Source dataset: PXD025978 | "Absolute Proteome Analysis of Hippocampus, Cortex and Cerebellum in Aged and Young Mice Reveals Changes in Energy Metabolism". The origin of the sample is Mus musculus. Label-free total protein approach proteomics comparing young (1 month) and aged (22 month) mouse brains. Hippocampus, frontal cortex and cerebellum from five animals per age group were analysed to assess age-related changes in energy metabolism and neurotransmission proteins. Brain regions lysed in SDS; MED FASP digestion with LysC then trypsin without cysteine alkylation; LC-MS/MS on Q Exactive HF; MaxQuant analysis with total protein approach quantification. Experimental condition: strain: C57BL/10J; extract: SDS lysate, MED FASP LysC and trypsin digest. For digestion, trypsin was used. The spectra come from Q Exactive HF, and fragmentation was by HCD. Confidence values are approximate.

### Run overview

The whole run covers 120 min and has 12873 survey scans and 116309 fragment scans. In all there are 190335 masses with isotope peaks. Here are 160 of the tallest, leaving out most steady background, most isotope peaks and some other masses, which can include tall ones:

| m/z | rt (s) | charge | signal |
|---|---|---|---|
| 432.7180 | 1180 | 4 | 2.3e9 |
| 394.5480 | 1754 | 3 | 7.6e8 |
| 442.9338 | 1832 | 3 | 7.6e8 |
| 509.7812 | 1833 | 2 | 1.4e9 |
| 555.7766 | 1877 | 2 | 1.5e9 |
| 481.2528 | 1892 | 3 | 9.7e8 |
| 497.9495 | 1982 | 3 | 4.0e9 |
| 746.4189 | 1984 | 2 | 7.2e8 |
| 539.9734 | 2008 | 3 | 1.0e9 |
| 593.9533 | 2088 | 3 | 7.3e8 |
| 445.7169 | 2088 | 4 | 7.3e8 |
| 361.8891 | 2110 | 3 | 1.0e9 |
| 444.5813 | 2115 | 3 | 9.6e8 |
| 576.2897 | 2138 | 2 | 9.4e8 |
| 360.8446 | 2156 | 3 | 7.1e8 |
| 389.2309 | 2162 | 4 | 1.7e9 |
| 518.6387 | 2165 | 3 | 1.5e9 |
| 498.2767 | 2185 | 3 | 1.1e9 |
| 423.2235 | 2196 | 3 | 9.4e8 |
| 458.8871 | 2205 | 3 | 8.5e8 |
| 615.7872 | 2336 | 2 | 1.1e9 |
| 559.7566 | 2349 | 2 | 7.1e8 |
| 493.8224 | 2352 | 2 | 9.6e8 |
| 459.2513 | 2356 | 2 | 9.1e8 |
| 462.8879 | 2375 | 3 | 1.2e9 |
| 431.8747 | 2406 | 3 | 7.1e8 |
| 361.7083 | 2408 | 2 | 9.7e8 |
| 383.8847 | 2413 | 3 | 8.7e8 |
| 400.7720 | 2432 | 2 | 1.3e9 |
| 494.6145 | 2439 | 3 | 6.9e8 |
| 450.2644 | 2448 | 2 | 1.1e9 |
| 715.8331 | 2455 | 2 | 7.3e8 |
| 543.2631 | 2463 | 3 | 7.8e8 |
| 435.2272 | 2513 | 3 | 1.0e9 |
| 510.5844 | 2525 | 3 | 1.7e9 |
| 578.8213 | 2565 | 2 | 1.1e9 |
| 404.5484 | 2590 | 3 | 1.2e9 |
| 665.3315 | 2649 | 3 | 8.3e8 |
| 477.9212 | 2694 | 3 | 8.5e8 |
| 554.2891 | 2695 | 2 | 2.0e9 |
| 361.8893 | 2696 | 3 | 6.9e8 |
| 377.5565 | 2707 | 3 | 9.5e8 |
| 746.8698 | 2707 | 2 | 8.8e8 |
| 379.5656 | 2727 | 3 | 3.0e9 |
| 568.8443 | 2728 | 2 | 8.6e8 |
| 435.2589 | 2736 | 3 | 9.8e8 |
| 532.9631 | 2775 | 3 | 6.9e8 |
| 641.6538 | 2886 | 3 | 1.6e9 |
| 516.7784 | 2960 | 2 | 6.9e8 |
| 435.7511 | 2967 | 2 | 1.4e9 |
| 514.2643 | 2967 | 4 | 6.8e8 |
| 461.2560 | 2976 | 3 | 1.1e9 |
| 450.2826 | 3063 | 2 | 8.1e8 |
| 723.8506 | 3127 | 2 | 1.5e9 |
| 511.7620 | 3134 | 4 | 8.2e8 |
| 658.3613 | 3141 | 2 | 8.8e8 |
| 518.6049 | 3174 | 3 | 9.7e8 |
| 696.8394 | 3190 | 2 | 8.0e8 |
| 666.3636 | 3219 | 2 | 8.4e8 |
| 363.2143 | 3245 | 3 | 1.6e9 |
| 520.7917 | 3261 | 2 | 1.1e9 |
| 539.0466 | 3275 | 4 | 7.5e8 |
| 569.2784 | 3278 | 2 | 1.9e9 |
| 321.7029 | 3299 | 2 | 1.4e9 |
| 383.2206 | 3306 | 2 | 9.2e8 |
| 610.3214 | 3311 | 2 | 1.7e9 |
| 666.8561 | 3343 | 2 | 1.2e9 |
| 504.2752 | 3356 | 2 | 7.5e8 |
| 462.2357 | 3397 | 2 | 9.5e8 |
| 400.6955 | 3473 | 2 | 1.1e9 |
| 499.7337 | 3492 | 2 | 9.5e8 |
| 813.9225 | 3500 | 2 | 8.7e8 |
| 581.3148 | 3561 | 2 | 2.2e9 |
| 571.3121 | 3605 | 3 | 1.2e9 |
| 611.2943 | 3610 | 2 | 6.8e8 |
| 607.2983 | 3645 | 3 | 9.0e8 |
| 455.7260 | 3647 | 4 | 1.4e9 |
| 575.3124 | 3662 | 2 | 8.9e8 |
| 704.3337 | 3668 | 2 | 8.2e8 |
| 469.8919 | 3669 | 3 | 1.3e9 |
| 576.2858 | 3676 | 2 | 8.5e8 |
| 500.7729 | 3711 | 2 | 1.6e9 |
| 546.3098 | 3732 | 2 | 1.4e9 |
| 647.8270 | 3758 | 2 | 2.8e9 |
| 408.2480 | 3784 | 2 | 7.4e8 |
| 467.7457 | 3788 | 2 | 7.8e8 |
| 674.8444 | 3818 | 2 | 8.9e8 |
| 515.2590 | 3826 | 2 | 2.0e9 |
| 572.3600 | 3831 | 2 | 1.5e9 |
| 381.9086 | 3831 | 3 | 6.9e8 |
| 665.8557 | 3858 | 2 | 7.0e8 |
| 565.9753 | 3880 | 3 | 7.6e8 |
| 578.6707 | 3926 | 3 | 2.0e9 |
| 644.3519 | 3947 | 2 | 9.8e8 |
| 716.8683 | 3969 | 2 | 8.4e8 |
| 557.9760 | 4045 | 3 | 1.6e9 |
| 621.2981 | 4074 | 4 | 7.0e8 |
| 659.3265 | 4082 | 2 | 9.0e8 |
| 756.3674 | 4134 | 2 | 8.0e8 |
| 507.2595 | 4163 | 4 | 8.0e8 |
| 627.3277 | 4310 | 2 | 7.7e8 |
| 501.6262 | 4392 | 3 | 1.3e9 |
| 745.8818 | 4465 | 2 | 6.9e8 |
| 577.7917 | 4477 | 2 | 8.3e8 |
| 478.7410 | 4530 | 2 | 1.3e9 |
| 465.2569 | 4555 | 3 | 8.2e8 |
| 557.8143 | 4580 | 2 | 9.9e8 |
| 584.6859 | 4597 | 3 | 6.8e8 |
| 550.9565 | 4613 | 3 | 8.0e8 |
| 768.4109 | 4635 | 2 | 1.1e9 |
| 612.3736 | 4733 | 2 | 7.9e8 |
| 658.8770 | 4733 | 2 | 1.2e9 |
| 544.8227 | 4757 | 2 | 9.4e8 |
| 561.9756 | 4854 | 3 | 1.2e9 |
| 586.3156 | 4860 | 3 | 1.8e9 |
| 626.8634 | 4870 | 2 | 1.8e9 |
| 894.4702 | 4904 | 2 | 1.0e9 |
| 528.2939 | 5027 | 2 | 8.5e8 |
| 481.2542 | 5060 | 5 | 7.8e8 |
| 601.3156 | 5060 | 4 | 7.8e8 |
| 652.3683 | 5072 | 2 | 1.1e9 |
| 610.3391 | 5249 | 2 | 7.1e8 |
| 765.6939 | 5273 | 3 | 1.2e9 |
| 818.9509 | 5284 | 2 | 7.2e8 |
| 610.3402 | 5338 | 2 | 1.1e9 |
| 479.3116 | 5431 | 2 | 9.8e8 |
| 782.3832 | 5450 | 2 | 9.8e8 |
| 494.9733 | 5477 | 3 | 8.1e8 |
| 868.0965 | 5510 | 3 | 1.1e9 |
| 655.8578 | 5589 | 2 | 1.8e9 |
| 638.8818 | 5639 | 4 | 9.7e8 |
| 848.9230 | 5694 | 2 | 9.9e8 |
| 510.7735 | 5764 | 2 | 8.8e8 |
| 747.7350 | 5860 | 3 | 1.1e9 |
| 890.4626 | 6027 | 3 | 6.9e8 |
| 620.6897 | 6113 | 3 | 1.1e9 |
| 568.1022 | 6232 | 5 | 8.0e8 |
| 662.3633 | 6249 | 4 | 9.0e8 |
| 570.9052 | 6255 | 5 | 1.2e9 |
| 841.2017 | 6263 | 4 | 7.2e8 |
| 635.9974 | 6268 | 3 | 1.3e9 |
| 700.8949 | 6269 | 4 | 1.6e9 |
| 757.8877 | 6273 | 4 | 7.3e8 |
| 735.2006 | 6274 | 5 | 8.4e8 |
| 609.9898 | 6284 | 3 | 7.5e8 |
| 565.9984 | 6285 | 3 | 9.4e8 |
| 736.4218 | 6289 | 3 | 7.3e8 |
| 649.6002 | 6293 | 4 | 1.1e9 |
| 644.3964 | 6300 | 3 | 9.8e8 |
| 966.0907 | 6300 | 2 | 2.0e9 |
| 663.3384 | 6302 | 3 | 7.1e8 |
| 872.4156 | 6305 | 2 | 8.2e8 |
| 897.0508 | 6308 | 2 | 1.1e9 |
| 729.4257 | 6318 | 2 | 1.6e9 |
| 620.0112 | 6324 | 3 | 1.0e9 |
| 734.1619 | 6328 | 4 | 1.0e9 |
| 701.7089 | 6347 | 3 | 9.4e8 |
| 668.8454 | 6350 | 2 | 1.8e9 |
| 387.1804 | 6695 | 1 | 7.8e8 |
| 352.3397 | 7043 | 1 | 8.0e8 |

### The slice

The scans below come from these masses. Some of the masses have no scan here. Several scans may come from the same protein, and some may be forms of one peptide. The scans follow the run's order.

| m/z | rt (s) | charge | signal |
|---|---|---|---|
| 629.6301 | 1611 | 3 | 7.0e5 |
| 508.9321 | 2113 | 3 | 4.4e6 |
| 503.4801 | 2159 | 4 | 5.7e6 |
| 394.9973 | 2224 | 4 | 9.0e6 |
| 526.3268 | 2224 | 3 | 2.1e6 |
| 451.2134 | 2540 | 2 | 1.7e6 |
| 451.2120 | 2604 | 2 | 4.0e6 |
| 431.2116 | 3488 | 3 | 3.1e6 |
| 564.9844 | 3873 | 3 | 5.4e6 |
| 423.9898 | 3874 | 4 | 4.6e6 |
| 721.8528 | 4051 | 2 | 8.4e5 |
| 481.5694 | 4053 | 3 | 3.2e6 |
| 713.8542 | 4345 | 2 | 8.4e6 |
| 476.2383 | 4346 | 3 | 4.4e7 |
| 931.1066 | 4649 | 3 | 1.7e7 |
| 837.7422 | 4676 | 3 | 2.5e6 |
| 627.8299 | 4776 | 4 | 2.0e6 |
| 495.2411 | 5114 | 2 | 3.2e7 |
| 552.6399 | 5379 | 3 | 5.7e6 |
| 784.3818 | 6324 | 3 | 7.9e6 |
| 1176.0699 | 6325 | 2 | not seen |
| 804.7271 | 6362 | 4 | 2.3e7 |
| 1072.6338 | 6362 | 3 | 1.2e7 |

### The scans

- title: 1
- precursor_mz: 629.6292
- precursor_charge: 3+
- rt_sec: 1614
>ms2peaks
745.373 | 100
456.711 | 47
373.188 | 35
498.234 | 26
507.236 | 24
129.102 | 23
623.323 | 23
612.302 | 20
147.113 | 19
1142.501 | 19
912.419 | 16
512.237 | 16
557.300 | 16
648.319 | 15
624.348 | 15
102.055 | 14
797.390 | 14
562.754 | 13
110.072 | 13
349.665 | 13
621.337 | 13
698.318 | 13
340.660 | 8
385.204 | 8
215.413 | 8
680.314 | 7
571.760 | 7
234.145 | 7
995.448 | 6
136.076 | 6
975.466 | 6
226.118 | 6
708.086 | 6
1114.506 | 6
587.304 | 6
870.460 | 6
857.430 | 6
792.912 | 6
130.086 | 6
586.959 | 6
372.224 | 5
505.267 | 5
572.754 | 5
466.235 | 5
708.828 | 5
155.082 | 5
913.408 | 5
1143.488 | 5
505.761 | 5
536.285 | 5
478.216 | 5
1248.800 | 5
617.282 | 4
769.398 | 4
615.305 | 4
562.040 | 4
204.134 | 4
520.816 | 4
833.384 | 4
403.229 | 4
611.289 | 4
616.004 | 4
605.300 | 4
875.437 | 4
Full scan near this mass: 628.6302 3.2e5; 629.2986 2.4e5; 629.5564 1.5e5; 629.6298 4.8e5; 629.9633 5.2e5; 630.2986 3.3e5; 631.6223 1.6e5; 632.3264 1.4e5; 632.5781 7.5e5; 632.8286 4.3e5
Top hit: HRETSSVDTEPGLEDSK
Confidence: very high
Peaks accounted for:
y7	745.37
b8++	456.71
y7++	373.19
b9-H2O++	498.23
b9++	507.24
y1-H2O	129.10
y1	147.11
b10	1142.50
b8	912.42
internal PGLED	512.24
y6	648.32
immonium E	102.06
b7	797.39
b10-H2O++	562.75
immonium H	110.07
b6++	349.67
b6	698.32
b6-H2O++	340.66
b6-H2O	680.31
b10++	571.76
y2	234.15
b9-H2O	995.45
y9	975.47
a10	1114.51
y1-NH3	130.09
internal PG	155.08
y4	478.22
a7	769.40
b5	611.29

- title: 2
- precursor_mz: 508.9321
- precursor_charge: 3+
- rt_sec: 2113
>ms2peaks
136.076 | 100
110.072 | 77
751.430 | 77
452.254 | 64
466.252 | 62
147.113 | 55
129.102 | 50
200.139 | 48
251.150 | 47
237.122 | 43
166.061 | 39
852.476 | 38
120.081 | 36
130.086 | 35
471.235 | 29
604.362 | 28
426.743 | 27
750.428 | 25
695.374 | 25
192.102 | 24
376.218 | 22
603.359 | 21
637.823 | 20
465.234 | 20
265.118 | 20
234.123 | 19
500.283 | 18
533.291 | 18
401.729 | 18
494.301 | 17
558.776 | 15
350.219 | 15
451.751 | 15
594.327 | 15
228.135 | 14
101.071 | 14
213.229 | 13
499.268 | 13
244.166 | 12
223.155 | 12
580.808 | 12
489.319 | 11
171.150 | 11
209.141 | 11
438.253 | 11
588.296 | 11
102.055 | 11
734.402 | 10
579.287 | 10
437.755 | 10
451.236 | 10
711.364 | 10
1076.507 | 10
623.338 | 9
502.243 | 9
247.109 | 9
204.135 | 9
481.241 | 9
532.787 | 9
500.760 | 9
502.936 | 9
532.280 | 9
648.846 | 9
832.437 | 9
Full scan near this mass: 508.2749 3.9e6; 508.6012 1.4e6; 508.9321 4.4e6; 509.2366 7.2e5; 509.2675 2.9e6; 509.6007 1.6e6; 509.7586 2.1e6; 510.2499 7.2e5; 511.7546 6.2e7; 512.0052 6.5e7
Top hit: IHVVDEHTGQYVK
Confidence: very high
Peaks accounted for:
immonium Y	136.08
immonium H	110.07
y1	147.11
y1-H2O	129.10
b2	251.15
y1-NH3	130.09
y12+++	471.24
y6	695.37
y11++	637.82
b10++	558.78
b3	350.22
y5	594.33
immonium Q	101.07
a2	223.16
y10++	588.30
immonium E	102.06
y10-H2O++	579.29
y9	1076.51
y8++	481.24
y7	832.44

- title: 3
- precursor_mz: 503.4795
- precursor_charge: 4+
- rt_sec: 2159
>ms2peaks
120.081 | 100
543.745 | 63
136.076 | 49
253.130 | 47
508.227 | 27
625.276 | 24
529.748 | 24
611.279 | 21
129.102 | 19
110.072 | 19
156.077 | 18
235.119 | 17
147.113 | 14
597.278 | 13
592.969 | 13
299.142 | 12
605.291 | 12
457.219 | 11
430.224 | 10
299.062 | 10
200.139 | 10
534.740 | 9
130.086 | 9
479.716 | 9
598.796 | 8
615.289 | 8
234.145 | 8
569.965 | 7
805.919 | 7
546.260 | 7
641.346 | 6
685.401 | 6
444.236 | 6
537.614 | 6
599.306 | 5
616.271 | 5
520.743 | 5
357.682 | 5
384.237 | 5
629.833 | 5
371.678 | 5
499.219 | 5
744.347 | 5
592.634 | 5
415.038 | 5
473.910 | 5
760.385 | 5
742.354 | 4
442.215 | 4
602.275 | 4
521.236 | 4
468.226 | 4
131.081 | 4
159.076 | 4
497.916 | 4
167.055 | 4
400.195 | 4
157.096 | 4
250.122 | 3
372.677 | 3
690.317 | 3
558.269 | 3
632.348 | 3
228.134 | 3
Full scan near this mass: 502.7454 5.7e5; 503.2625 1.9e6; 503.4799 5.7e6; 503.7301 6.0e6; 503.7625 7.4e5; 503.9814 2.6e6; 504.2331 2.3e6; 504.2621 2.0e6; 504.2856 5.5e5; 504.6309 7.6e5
Top hit: SSRHHHTDGAYFGTGFPH
Confidence: very high
Peaks accounted for:
immonium F	120.08
b10++	543.75
immonium Y	136.08
y2	253.13
b9++	508.23
b11++	625.28
immonium H	110.07
y1	156.08
y2-H2O	235.12
y6-H2O	597.28
y6-H2O++	299.14
b5	605.29
y4	457.22
b10-H2O++	534.74
b8++	479.72
y6	615.29
b11-H2O++	616.27
b6++	371.68
prec-NH3++++	499.22
y7-H2O	744.35
b6	742.35
internal GT-CO	131.08
internal GT	159.08
y3	400.20
y7-H2O++	372.68
y5	558.27

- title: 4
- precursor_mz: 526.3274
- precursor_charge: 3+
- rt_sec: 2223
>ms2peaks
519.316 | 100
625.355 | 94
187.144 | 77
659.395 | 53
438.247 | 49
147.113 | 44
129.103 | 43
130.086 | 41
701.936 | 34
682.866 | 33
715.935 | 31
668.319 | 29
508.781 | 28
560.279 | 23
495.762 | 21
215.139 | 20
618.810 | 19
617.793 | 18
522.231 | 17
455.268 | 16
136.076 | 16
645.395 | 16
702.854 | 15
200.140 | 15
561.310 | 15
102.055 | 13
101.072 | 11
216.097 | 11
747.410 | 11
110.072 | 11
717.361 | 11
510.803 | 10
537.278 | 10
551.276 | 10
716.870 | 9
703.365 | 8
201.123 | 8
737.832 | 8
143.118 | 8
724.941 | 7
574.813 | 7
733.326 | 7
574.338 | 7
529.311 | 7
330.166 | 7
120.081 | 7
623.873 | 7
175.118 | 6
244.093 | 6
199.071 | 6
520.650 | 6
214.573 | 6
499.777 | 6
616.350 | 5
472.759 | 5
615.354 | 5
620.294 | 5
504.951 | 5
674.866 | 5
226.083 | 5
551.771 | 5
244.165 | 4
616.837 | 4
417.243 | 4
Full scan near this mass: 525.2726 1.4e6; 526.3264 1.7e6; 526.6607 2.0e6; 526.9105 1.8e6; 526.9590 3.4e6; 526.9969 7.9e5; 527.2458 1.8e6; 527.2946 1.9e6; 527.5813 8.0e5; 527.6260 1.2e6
Top hit: LARHILTGREVAIK
Confidence: high
Peaks accounted for:
b12++	659.40
y1	147.11
y1-H2O	129.10
y1-NH3	130.09
b13++	715.94
immonium E	102.06
immonium H	110.07
b10++	574.34
b11++	623.87
prec-NH3+++	520.65
b11-NH3++	615.35

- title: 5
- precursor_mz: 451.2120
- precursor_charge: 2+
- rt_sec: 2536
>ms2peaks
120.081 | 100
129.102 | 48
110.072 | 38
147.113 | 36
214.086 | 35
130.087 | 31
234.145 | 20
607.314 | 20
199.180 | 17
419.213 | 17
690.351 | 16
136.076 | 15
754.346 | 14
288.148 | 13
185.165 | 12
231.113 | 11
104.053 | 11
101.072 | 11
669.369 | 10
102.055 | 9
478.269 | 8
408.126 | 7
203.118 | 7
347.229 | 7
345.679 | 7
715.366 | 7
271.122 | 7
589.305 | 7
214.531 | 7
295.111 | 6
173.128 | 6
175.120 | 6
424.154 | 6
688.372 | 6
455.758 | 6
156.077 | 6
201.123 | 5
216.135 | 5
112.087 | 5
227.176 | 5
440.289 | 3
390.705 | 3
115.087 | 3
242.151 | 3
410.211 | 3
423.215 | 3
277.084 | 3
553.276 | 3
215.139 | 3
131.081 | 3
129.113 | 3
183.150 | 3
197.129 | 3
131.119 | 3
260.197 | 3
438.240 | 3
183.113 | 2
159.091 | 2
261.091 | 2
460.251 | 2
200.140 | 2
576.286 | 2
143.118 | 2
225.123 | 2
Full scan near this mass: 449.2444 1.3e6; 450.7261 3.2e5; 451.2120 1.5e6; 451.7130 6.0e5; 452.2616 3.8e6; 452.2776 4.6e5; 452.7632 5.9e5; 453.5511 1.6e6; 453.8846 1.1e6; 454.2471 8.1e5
Top hit: FM(+15.99)EMLSK
Confidence: very high
Peaks accounted for:
immonium F	120.08
y1-H2O	129.10
y1	147.11
y1-NH3	130.09
y2	234.15
y5	607.31
prec-CH4SO++	419.21
y6-CH4SO	690.35
y6	754.35
b2-CH4SO	231.11
immonium M	104.05
immonium E	102.06
y4	478.27
internal M(+15.99)EM	408.13
y3	347.23
y5-H2O	589.31
b2	295.11
internal LS-CO	173.13
b3	424.15
internal LS	201.12
y2-H2O	216.14
internal M(+15.99)E	277.08
internal LS-H2O	183.11
internal EM	261.09

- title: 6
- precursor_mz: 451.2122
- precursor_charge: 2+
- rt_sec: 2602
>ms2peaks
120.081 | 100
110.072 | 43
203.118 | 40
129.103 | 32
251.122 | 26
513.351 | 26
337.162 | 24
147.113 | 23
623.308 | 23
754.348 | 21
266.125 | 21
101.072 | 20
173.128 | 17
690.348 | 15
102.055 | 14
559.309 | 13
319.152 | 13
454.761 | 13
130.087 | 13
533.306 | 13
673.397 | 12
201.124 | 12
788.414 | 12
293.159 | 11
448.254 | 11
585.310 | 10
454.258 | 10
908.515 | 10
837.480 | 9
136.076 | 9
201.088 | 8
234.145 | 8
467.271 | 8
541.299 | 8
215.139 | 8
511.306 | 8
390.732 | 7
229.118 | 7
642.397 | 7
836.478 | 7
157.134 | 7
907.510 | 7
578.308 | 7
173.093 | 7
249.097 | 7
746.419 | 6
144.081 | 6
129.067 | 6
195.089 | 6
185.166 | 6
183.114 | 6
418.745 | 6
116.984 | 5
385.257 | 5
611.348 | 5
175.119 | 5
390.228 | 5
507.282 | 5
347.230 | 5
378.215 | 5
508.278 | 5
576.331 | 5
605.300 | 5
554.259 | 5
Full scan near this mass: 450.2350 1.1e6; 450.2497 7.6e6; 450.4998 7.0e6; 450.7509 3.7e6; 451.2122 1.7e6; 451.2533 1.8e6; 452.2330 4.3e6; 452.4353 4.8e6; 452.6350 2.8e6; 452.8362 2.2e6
Same precursor as scan 5. A modification may sit on another residue here, which would move the fragments between the two sites. Shared peaks include scan 5's y1, y2, y3 and y6.
Top hit: FMEM(+15.99)LSK
Confidence: very high
Peaks accounted for:
immonium F	120.08
y1-H2O	129.10
a2	251.12
y1	147.11
y5	623.31
y6	754.35
y6-CH4SO	690.35
immonium E	102.06
y5-CH4SO	559.31
y1-NH3	130.09
y2	234.15
y3	347.23
y5-H2O	605.30
Further peaks fit a co-eluting peptide: HQALQAEIAGHEPRIK/4 at m/z 450.25, with b2 266.13, b3 337.16, y4 513.35, b5 578.31, y5 642.40, y7 836.48, y8 907.51

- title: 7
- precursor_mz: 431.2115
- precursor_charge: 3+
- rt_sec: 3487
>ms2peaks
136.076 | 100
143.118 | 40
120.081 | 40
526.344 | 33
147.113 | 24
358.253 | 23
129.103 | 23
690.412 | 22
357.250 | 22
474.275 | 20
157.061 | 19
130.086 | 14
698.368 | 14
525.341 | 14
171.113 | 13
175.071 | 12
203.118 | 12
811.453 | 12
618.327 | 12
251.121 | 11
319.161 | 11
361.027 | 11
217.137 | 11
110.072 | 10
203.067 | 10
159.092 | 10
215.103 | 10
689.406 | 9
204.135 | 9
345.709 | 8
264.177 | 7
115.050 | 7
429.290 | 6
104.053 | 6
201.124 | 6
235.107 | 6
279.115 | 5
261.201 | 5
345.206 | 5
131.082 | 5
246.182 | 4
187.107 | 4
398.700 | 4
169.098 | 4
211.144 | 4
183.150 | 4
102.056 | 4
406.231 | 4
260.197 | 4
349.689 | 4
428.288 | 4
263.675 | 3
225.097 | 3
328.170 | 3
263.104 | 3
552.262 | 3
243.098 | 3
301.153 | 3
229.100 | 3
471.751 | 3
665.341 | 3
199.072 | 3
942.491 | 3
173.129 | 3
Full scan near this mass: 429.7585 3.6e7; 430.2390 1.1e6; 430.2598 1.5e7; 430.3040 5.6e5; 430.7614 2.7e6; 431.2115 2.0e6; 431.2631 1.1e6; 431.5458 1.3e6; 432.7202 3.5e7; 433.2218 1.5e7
Top hit: SDFMISHPMVK
Confidence: very high
Peaks accounted for:
immonium F	120.08
y1	147.11
y1-H2O	129.10
y4	474.28
y1-NH3	130.09
y6	698.37
a2	175.07
y7	811.45
immonium H	110.07
b2	203.07
immonium M	104.05
y2	246.18
y7++	406.23
y6++	349.69
internal PMV	328.17
y8++	471.75
y8	942.49

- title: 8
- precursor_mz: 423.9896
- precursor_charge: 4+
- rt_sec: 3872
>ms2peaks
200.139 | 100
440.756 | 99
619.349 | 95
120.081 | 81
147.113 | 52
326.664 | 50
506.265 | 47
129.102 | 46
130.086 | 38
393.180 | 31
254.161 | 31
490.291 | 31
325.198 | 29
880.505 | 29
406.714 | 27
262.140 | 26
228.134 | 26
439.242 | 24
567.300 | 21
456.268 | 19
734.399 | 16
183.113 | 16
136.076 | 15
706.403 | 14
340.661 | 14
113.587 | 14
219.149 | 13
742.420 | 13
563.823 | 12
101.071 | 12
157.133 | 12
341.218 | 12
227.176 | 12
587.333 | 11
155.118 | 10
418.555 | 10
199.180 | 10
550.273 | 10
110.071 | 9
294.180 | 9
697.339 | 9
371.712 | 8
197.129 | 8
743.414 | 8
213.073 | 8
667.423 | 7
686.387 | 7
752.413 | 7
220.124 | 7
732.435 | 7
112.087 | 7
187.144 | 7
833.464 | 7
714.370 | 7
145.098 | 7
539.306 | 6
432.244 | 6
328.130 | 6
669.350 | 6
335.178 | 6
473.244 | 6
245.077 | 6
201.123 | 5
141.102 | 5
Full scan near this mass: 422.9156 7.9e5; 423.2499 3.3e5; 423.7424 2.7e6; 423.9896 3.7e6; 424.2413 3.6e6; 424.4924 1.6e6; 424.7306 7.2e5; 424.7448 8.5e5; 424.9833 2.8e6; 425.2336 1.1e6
Top hit: RPANQFVPRLYGFK
Confidence: very high
Peaks accounted for:
y7++	440.76
immonium F	120.08
y1	147.11
y1-H2O	129.10
y1-NH3	130.09
b2	254.16
y8++	490.29
b3	325.20
y7	880.51
b4	439.24
b5	567.30
internal PRLYGF	734.40
immonium Y	136.08
y9++	563.82
immonium Q	101.07
internal PRLYG	587.33
b5-NH3	550.27
y2	294.18
b6-NH3	697.34
internal VP	197.13
b4++	220.12
immonium R-NH3	112.09
b6	714.37
a5	539.31
y7-NH3++	432.24

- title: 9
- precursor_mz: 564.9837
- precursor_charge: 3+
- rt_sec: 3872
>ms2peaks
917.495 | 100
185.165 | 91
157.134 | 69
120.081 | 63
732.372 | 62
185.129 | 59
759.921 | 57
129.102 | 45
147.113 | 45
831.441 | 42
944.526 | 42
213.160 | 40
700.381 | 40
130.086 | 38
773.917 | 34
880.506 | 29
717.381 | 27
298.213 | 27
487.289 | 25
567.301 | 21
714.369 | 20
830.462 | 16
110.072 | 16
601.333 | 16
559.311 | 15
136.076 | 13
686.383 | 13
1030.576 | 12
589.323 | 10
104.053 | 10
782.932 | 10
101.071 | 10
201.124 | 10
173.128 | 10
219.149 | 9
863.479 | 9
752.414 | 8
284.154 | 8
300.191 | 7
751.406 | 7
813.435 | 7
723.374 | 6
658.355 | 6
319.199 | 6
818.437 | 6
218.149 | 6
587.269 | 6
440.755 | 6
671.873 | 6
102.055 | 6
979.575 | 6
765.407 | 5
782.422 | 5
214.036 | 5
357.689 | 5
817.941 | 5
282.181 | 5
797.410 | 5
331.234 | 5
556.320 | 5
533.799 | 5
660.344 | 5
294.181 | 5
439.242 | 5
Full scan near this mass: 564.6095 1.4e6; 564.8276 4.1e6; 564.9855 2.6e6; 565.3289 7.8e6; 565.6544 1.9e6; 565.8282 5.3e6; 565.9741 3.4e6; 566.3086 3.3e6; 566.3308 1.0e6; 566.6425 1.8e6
The same neutral mass as scan 8, in a different charge state and at about the same time. The peaks in common include that scan's b4, b5, b6, y1, y2, y7 and y7++.
Top hit: RPANQFVPRLYGFK
Confidence: very high
Peaks accounted for:
immonium F	120.08
y1-H2O	129.10
y1	147.11
b12++	700.38
y1-NH3	130.09
b13++	773.92
y7	880.51
b5	567.30
b6	714.37
prec-NH3+++	559.31
immonium Y	136.08
immonium Q	101.07
y7-NH3	863.48
b5++	284.15
b7	813.44
y7++	440.76
b11++	671.87
y8	979.58
b13-NH3++	765.41
b6++	357.69
b9++	533.80
y2	294.18
b4	439.24
Further peaks fit a co-eluting peptide: VLSLQEEIAK/2 at m/z 565.33, with b2 213.16, y2 218.15, b3 300.19, y3 331.23, y5 589.32, y6 717.38, y7 830.46, y8 917.50, y9 1030.58

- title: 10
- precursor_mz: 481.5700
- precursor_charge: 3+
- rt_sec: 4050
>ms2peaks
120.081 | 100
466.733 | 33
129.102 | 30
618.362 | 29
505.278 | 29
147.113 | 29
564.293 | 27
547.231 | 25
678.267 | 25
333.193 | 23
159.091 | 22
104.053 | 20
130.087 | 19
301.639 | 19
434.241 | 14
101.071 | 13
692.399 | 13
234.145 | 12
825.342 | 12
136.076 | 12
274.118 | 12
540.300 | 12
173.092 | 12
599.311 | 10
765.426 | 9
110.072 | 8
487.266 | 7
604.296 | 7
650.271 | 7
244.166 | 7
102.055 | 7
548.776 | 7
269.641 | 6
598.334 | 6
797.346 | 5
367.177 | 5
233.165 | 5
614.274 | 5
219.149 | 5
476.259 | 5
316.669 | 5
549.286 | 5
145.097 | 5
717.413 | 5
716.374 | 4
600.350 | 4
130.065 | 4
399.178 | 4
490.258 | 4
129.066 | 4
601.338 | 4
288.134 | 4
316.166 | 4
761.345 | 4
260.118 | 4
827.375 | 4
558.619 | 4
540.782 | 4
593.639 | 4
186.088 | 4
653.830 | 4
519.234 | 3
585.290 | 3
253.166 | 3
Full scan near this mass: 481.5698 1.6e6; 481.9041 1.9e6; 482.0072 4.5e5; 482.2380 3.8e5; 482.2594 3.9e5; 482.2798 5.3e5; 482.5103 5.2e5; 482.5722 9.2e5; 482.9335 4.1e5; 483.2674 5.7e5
Top hit: M(+15.99)DRQMFLATWK
Confidence: very high
Peaks accounted for:
immonium F	120.08
y1-H2O	129.10
y5	618.36
y4	505.28
y1	147.11
b4	547.23
b5	678.27
y2	333.19
immonium W	159.09
immonium M	104.05
y1-NH3	130.09
y3	434.24
immonium Q	101.07
b6	825.34
b4++	274.12
internal AT	173.09
y6	765.43
y4-H2O	487.27
a5	650.27
a6	797.35
b5-CH4SO	614.27
internal AT-CO	145.10
y5-H2O	600.35
y5-NH3	601.34
internal TW	288.13
y2-NH3	316.17
b6-CH4SO	761.35
a4	519.23

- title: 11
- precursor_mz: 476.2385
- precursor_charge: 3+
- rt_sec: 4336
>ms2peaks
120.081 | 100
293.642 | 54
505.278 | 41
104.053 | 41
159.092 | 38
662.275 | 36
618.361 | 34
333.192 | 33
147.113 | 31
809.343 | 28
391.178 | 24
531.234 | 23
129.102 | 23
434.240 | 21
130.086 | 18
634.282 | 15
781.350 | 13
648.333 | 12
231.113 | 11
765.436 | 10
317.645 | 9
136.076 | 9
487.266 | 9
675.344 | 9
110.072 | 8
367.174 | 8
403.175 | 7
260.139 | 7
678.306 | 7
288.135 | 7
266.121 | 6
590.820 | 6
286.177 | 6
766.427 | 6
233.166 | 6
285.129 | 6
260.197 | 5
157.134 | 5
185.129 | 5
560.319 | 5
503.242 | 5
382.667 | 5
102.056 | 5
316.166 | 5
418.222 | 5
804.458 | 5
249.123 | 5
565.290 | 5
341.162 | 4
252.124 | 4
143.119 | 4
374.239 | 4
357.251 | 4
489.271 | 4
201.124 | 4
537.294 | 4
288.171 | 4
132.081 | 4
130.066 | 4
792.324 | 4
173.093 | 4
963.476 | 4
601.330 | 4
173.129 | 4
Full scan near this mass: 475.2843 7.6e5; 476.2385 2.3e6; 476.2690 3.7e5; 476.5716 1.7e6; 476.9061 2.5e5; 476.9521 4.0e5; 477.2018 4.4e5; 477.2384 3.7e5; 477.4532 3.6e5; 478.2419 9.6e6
Compared with scan 10, this peptide measures about 15.99 Da lighter. Shared peaks include scan 10's y1, y2, y3, y4, y5 and y6. Shifted by that mass, divided by the ion's charge: scan 10's b4 to 531.23, b4++ to 266.12, b5 to 662.28, b6 to 809.34.
Top hit: MDRQMFLATWK
Confidence: very high
Peaks accounted for:
immonium F	120.08
y4	505.28
immonium M	104.05
immonium W	159.09
b5	662.28
y5	618.36
y2	333.19
y1	147.11
b6	809.34
b4	531.23
y1-H2O	129.10
y3	434.24
y1-NH3	130.09
a5	634.28
a6	781.35
y10++	648.33
y6	765.44
y4-H2O	487.27
b3	403.18
internal TW-CO	260.14
internal TW	288.14
b4++	266.12
y9++	590.82
internal LAT	286.18
internal LA-CO	157.13
internal LA	185.13
a4	503.24
y2-NH3	316.17
b6-NH3	792.32
internal AT	173.09
y5-NH3	601.33

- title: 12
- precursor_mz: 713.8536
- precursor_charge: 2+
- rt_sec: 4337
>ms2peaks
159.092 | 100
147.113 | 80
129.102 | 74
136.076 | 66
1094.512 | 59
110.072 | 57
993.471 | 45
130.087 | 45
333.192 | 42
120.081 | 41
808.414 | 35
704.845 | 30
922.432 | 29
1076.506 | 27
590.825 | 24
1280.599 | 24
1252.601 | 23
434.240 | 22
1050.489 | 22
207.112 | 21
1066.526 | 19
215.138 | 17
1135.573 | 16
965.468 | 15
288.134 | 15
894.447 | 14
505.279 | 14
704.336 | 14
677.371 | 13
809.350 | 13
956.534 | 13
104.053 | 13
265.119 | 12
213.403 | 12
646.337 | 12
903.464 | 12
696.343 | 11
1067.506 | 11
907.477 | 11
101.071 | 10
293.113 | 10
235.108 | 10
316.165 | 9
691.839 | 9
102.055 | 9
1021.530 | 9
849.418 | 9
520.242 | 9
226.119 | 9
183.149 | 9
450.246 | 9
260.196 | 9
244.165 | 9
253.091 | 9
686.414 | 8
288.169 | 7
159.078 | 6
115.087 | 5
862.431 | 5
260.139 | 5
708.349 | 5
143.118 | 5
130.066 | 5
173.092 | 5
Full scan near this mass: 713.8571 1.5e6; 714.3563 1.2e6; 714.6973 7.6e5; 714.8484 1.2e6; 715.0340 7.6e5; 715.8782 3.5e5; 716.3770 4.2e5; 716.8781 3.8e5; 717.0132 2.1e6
Same neutral mass as scan 11, in a different charge state and at about the same time. The peaks in common include that scan's b6, y1, y2, y3, y4 and y9++.
Top hit: MDRQMFLATWK
Confidence: very high
Peaks accounted for:
immonium W	159.09
y1	147.11
y1-H2O	129.10
b9	1094.51
b8	993.47
y1-NH3	130.09
y2	333.19
immonium F	120.08
prec-H2O++	704.85
b7	922.43
b9-H2O	1076.51
y9++	590.83
b10	1280.60
a10	1252.60
y3	434.24
a9	1066.53
a8	965.47
internal TW	288.13
y4	505.28
b6	809.35
immonium M	104.05
immonium Q	101.07
y2-NH3	316.17
internal TW-CO	260.14
internal AT	173.09

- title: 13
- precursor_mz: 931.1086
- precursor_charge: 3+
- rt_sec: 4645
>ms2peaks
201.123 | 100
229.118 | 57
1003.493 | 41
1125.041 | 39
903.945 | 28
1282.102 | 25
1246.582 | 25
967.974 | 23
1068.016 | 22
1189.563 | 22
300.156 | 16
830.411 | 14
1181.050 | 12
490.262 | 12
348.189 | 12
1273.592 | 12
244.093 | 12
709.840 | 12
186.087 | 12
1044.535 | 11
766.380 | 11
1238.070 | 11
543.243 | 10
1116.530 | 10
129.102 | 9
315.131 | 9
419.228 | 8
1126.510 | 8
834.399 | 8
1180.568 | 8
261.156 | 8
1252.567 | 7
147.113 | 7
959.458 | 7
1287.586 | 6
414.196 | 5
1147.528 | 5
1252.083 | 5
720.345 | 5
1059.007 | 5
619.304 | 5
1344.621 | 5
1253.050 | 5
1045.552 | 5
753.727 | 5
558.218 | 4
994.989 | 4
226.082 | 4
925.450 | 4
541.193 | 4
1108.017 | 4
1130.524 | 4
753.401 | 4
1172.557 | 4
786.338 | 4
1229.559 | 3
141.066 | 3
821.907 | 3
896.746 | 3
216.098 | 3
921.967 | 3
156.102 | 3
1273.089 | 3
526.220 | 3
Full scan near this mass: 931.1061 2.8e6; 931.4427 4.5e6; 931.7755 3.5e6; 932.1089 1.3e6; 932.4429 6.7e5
Top hit: DIANENEAQFQIRDCPLNTEAASNK
Confidence: very high
Peaks accounted for:
a2	201.12
b2	229.12
y18++	1003.49
y20++	1125.04
y16++	903.95
y23++	1282.10
y22++	1246.58
y17++	967.97
y19++	1068.02
y21++	1189.56
b3	300.16
y15++	830.41
y21-NH3++	1181.05
y5	490.26
y3	348.19
y23-NH3++	1273.59
internal NE	244.09
y13++	709.84
internal AN	186.09
y10	1044.54
y14++	766.38
y22-NH3++	1238.07
b5	543.24
y20-NH3++	1116.53
y1-H2O	129.10
internal ANE	315.13
y4	419.23
y8	834.40
y21-H2O++	1180.57
y2	261.16
y1	147.11
y17-NH3++	959.46
b4	414.20
y11	1147.53
y7	720.35
y19-H2O++	1059.01
y6	619.30
y18-NH3++	994.99
internal NE-H2O	226.08
y11-NH3	1130.52
b7	786.34
y15-NH3++	821.91
internal NT	216.10
y23-H2O++	1273.09
b5-NH3	526.22

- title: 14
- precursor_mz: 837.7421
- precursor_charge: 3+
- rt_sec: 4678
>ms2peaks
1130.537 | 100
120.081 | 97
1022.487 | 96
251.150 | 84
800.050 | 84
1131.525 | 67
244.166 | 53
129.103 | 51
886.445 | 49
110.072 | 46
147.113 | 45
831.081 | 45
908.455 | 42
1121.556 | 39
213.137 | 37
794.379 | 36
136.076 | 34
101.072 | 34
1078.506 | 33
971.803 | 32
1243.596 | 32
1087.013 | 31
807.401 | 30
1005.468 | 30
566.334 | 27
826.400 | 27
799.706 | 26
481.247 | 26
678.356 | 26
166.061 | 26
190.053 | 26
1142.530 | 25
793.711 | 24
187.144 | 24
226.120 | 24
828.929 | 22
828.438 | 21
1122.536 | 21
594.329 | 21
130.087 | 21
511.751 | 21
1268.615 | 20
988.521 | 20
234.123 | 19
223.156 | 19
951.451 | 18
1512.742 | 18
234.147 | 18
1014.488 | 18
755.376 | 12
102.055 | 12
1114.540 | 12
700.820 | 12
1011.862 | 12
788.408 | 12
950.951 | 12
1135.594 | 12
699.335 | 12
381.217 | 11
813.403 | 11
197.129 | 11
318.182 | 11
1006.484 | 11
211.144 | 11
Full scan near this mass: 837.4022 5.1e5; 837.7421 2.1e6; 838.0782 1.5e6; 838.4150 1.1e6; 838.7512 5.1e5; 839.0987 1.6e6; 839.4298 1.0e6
Top hit: LPQQGSFQIDEFVNTENSSSRK
Confidence: very high
Peaks accounted for:
immonium F	120.08
y9	1022.49
y21+++	800.05
y1-H2O	129.10
b8	886.45
y1	147.11
y8	908.46
y10	1121.56
immonium Q	101.07
y19-NH3++	1078.51
b11	1243.60
y19++	1087.01
y7	807.40
y9-NH3	1005.47
y6	678.36
y20-NH3++	1142.53
y1-NH3	130.09
y9++	511.75
y11	1268.62
y16++ isotope	951.45
y18-NH3++	1014.49
immonium E	102.06
b10	1114.54
y16++	950.95
y12++	699.34
y14++	813.40
b2	211.14

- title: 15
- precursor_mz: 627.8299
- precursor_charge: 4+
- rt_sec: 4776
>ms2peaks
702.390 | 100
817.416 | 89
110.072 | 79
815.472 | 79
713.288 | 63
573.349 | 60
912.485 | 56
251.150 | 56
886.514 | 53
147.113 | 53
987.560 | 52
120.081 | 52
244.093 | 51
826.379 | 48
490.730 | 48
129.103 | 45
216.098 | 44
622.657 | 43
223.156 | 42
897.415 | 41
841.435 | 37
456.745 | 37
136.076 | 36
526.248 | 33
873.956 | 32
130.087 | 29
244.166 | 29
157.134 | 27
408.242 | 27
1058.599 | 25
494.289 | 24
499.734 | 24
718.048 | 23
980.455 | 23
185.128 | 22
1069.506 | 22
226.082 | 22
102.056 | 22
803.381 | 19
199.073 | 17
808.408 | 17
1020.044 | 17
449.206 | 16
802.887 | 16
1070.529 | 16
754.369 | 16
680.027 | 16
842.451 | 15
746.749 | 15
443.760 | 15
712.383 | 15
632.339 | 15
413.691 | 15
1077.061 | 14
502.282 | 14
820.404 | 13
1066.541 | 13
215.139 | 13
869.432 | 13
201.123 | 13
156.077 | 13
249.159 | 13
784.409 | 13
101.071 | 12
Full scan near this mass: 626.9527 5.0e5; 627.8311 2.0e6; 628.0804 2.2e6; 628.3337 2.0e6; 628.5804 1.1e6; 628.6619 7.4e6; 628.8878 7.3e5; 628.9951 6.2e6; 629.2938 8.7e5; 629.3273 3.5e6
Top hit: NEINSTSTFRVLPHPSFVYTAK
Confidence: low
Peaks accounted for:
immonium H	110.07
y8	912.49
y1	147.11
immonium F	120.08
b2	244.09
y1-H2O	129.10
a2	216.10
y8++	456.75
immonium Y	136.08
y1-NH3	130.09
y19+++	718.05
b2-H2O	226.08
immonium E	102.06
y18+++	680.03
y2-NH3	201.12
Further peaks fit a co-eluting peptide: HLTMDDLATALEGNRVK/3 at m/z 628.66, with b2 251.15, y5 573.35, y6 702.39, y7 815.47, b7 826.38, y8 886.51, b8 897.42, y9 987.56, y10 1058.60, b10 1069.51

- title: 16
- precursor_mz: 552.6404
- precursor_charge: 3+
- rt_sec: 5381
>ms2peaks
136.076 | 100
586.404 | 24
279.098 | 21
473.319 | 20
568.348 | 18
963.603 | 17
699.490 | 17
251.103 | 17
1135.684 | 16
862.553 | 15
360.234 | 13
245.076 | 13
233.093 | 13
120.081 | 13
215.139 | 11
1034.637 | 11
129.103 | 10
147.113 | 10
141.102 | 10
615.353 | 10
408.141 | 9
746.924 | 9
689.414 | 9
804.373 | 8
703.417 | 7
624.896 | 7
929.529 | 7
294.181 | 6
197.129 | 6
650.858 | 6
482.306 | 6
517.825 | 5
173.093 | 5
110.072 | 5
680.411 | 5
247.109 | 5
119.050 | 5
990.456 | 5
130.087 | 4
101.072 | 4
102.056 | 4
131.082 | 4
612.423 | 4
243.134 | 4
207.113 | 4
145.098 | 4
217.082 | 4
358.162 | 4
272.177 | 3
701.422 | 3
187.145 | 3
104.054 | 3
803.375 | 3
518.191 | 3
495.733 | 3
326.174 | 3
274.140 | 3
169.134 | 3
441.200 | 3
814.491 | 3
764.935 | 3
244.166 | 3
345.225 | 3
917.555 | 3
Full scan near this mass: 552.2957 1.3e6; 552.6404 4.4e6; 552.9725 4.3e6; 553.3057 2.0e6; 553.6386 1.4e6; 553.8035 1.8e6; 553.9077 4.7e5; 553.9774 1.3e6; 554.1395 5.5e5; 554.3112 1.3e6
Top hit: YDEITATYLLLGRK
Confidence: very high
Peaks accounted for:
immonium Y	136.08
y5	586.40
b2	279.10
y4	473.32
y10++	568.35
y8	963.60
y6	699.49
a2	251.10
y10	1135.68
y7	862.55
y3	360.23
internal DE	245.08
internal IT	215.14
y9	1034.64
y1-H2O	129.10
y1	147.11
b3	408.14
y13++	746.92
y12++	689.41
internal IT-H2O	197.13
y8++	482.31
y9++	517.83
internal TA	173.09
y12-H2O++	680.41
y1-NH3	130.09
immonium E	102.06
internal EI	243.13
internal TA-CO	145.10
internal DE-CO	217.08
internal DEI	358.16
internal IT-CO	187.15
internal TAT	274.14

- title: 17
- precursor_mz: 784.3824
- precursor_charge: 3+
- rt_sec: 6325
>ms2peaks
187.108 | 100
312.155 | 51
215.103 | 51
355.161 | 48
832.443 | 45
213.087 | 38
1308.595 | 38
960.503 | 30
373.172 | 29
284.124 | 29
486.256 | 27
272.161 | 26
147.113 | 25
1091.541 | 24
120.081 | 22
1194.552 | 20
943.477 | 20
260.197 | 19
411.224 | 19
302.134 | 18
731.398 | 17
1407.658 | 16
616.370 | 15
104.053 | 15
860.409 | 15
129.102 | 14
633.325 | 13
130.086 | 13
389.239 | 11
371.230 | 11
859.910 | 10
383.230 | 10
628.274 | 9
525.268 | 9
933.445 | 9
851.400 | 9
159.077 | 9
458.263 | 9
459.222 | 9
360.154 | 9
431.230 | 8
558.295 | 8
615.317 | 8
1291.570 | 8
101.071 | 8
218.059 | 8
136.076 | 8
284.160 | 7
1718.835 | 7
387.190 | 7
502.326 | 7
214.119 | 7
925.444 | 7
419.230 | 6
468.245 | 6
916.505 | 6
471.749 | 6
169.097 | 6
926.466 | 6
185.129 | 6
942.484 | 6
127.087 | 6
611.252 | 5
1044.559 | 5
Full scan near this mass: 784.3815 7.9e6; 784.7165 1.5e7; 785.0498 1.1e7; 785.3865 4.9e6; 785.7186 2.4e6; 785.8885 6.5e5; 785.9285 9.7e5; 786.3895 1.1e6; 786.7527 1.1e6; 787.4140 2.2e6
Top hit: DVSALFPDVVNCMQTDNLELK
Confidence: very high
Peaks accounted for:
a2	187.11
internal PDV	312.16
b2	215.10
b4-H2O	355.16
y7	832.44
internal PD	213.09
y11	1308.60
y8	960.50
b4	373.17
b3-H2O	284.12
b5	486.26
internal SAL	272.16
y1	147.11
y9	1091.54
immonium F	120.08
y10	1194.55
y8-NH3	943.48
y2	260.20
internal PDVV	411.22
b3	302.13
y6	731.40
y12	1407.66
y5	616.37
immonium M	104.05
y15++ isotope	860.41
y1-H2O	129.10
b6	633.33
y1-NH3	130.09
y3	389.24
y3-H2O	371.23
y15++	859.91
internal PDVVNC	628.27
internal PDVVN	525.27
y16++	933.45
y15-NH3++	851.40
internal SA	159.08
a5	458.26
internal FPDV	459.22
internal FPD	360.15
b6-H2O	615.32
y11-NH3	1291.57
immonium Q	101.07
internal NC	218.06
y4	502.33
internal VN	214.12
internal SALF	419.23
b5-H2O	468.25
y8-H2O++	471.75
b9-H2O	926.47
internal AL	185.13
y8-H2O	942.48

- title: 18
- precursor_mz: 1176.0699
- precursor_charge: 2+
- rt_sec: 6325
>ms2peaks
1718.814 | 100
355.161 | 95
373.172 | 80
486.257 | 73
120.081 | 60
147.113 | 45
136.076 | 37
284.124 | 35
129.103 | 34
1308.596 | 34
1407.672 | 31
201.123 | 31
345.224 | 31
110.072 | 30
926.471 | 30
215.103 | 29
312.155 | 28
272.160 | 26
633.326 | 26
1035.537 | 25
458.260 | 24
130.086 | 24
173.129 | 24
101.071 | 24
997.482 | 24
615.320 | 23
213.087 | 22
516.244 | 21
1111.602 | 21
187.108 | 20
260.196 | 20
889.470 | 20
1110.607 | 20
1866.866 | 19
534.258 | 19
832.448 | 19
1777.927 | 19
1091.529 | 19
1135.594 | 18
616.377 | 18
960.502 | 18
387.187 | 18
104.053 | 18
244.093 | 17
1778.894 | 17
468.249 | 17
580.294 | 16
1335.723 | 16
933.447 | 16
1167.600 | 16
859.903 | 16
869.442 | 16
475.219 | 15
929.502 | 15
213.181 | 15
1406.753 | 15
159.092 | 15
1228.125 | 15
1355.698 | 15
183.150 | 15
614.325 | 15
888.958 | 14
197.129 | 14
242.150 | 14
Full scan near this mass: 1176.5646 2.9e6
Same neutral mass as scan 17, in a different charge state and at about the same time. Shared peaks include scan 17's y5, y7, y8, y9, y11, y12, y15++ and y16++.
Top hit: DVSALFPDVVNCMQTDNLELK
Confidence: very high
Peaks accounted for:
y15	1718.81
b4-H2O	355.16
b4	373.17
b5	486.26
immonium F	120.08
y1	147.11
b3-H2O	284.12
y1-H2O	129.10
y11	1308.60
y12	1407.67
b9-H2O	926.47
b2	215.10
internal PDV	312.16
internal SAL	272.16
b6	633.33
a5	458.26
y1-NH3	130.09
immonium Q	101.07
b6-H2O	615.32
internal PD	213.09
a2	187.11
y2	260.20
y7	832.45
y9	1091.53
y5	616.38
y8	960.50
immonium M	104.05
b5-H2O	468.25
y16++	933.45
y15++	859.90

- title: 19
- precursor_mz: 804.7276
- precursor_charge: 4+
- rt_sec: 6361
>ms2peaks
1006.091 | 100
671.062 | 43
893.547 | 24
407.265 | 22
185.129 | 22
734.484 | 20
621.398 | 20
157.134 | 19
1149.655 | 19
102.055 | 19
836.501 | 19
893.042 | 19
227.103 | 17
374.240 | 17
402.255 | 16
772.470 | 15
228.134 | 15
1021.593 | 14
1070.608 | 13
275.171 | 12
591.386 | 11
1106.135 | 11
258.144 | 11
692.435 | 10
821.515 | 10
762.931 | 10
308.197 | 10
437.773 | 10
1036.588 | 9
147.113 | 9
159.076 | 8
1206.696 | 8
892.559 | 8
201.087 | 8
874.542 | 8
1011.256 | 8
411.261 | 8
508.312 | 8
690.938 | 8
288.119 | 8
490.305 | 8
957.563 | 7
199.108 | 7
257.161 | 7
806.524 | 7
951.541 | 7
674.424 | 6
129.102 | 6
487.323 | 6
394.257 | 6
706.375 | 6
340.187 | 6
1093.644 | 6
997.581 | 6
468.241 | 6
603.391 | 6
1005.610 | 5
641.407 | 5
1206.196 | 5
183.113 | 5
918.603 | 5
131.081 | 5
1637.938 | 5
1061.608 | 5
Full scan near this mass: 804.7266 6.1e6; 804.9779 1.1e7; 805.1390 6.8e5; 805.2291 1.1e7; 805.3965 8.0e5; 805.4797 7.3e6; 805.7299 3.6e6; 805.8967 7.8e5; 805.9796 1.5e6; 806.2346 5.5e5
Top hit: LAPPLVTLLSAEPELQYVALRNINLIVQK
Confidence: very high
Peaks accounted for:
y17++	1006.09
y17+++	671.06
y15++ isotope	893.55
internal PPLV	407.27
b2	185.13
internal PPLVTL	621.40
a2	157.13
y20++	1149.66
immonium E	102.06
y14++	836.50
y15++	893.04
internal EP	227.10
y3	374.24
y13++	772.47
internal NI	228.13
y18++	1070.61
y2	275.17
b6	591.39
y19++	1106.14
y2-NH3	258.14
b7	692.44
internal PPL	308.20
y1	147.11
internal SA	159.08
y21++ isotope	1206.70
internal AE	201.09
y27+++	1011.26
internal PLVT	411.26
internal PPLVT	508.31
y12++	690.94
internal SAE	288.12
y16++	957.56
internal EP-CO	199.11
y2-H2O	257.16
b7-H2O	674.42
y1-H2O	129.10
y4	487.32
internal PEL	340.19
y17-NH3++	997.58
y11++	641.41
y21++	1206.20
b9	918.60
internal SA-CO	131.08
y18-H2O++	1061.61

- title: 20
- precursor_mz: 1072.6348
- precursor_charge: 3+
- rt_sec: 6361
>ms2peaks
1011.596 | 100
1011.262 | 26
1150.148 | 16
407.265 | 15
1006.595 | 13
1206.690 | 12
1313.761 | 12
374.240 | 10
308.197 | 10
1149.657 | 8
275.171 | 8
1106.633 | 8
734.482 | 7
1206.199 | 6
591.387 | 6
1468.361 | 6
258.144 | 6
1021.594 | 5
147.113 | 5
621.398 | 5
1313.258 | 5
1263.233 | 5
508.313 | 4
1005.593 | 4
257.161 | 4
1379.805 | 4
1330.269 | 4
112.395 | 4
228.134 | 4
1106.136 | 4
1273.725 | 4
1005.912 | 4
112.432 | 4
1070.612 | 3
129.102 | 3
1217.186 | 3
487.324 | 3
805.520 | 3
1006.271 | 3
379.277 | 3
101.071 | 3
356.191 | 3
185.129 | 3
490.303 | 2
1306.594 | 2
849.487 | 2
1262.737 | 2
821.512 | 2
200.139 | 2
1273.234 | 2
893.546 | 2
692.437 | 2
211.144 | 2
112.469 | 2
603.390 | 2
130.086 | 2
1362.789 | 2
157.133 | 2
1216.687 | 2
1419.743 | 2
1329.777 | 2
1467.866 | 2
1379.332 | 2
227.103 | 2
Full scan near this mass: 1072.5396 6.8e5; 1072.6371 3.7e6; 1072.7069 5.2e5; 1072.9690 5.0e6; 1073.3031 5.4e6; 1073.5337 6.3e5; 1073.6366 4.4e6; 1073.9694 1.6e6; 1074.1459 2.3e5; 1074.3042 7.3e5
The same neutral mass as scan 19, in a different charge state and at about the same time. The peaks in common include scan 19's y2, y3, y4, y18++, y19++, y20++, y21++ and y27+++.
Top hit: LAPPLVTLLSAEPELQYVALRNINLIVQK
Confidence: high
Peaks accounted for:
y27+++	1011.26
internal PPLV	407.27
y23++ isotope	1313.76
y3	374.24
internal PPL	308.20
y20++	1149.66
y2	275.17
y19++ isotope	1106.63
y21++	1206.20
b6	591.39
y26++ isotope	1468.36
y2-NH3	258.14
y1	147.11
internal PPLVTL	621.40
y23++	1313.26
y22++ isotope	1263.23
internal PPLVT	508.31
y2-H2O	257.16
y19++	1106.14
y18++	1070.61
y1-H2O	129.10
y4	487.32
b8	805.52
immonium Q	101.07
b2	185.13
y22++	1262.74
b7	692.44
y1-NH3	130.09
y24++	1362.79
a2	157.13
y26++	1467.87

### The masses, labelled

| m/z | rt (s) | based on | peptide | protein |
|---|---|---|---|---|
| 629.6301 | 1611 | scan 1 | HRETSSVDTEPGLEDSK | Ahi1 |
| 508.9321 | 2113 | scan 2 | IHVVDEHTGQYVK | Ahi1 |
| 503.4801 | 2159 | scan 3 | SSRHHHTDGAYFGTGFPH | Csnk2b |
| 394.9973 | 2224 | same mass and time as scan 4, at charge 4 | LARHILTGREVAIK | Mark3 (or a close relative) |
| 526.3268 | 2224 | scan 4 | LARHILTGREVAIK | Mark3 (or a close relative) |
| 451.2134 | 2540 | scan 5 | FM(+15.99)EMLSK | Ap1b1 |
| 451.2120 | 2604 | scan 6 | FMEM(+15.99)LSK | Ap1b1 |
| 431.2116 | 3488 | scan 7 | SDFMISHPMVK | Ahi1 |
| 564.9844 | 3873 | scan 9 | RPANQFVPRLYGFK | Csnk2b |
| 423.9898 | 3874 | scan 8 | RPANQFVPRLYGFK | Csnk2b |
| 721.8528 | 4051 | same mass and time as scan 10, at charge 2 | M(+15.99)DRQMFLATWK | Ap1b1 |
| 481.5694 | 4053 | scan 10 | M(+15.99)DRQMFLATWK | Ap1b1 |
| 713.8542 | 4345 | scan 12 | MDRQMFLATWK | Ap1b1 |
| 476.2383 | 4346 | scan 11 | MDRQMFLATWK | Ap1b1 |
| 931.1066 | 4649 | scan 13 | DIANENEAQFQIRDCPLNTEAASNK | Ap1b1 |
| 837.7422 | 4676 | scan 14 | LPQQGSFQIDEFVNTENSSSRK | Ahi1 |
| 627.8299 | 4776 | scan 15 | NEINSTSTFRVLPHPSFVYTAK (uncertain) | Ahi1, if the peptide is right |
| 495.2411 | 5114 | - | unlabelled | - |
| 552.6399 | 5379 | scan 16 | YDEITATYLLLGRK | Mark3 |
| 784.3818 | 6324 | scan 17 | DVSALFPDVVNCMQTDNLELK | Ap1b1 |
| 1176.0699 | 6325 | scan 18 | DVSALFPDVVNCMQTDNLELK | Ap1b1 |
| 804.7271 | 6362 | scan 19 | LAPPLVTLLSAEPELQYVALRNINLIVQK | Ap1b1 |
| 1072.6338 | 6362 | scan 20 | LAPPLVTLLSAEPELQYVALRNINLIVQK | Ap1b1 |

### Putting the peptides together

- Scans 1, 2, 7 and 14: 4 peptides of Jouberin (Ahi1, Q8K3E5). These scans cover residues 207-230, 416-432 and 805-826 of its 1047 residues. Scan 15 may belong here too.
- Scans 3, 8 and 9: 2 peptides of Casein kinase II subunit beta (Csnk2b, P67871). These scans cover residues 148-165 and 178-191 of its 215 residues.
- Scans 4 and 16: 2 peptides of MAP/microtubule affinity-regulating kinase 3 (Mark3, Q03141). These scans cover residues 72-85 and 354-367 of its 753 residues. 1 of the peptides could also come from a close relative.
- Scans 5, 6, 10, 11, 12, 13, 17, 18, 19 and 20: 5 peptides of AP-1 complex subunit beta-1 (Ap1b1, O35643). These scans cover residues 46-66, 266-272, 284-312 and 838-873 of its 943 residues.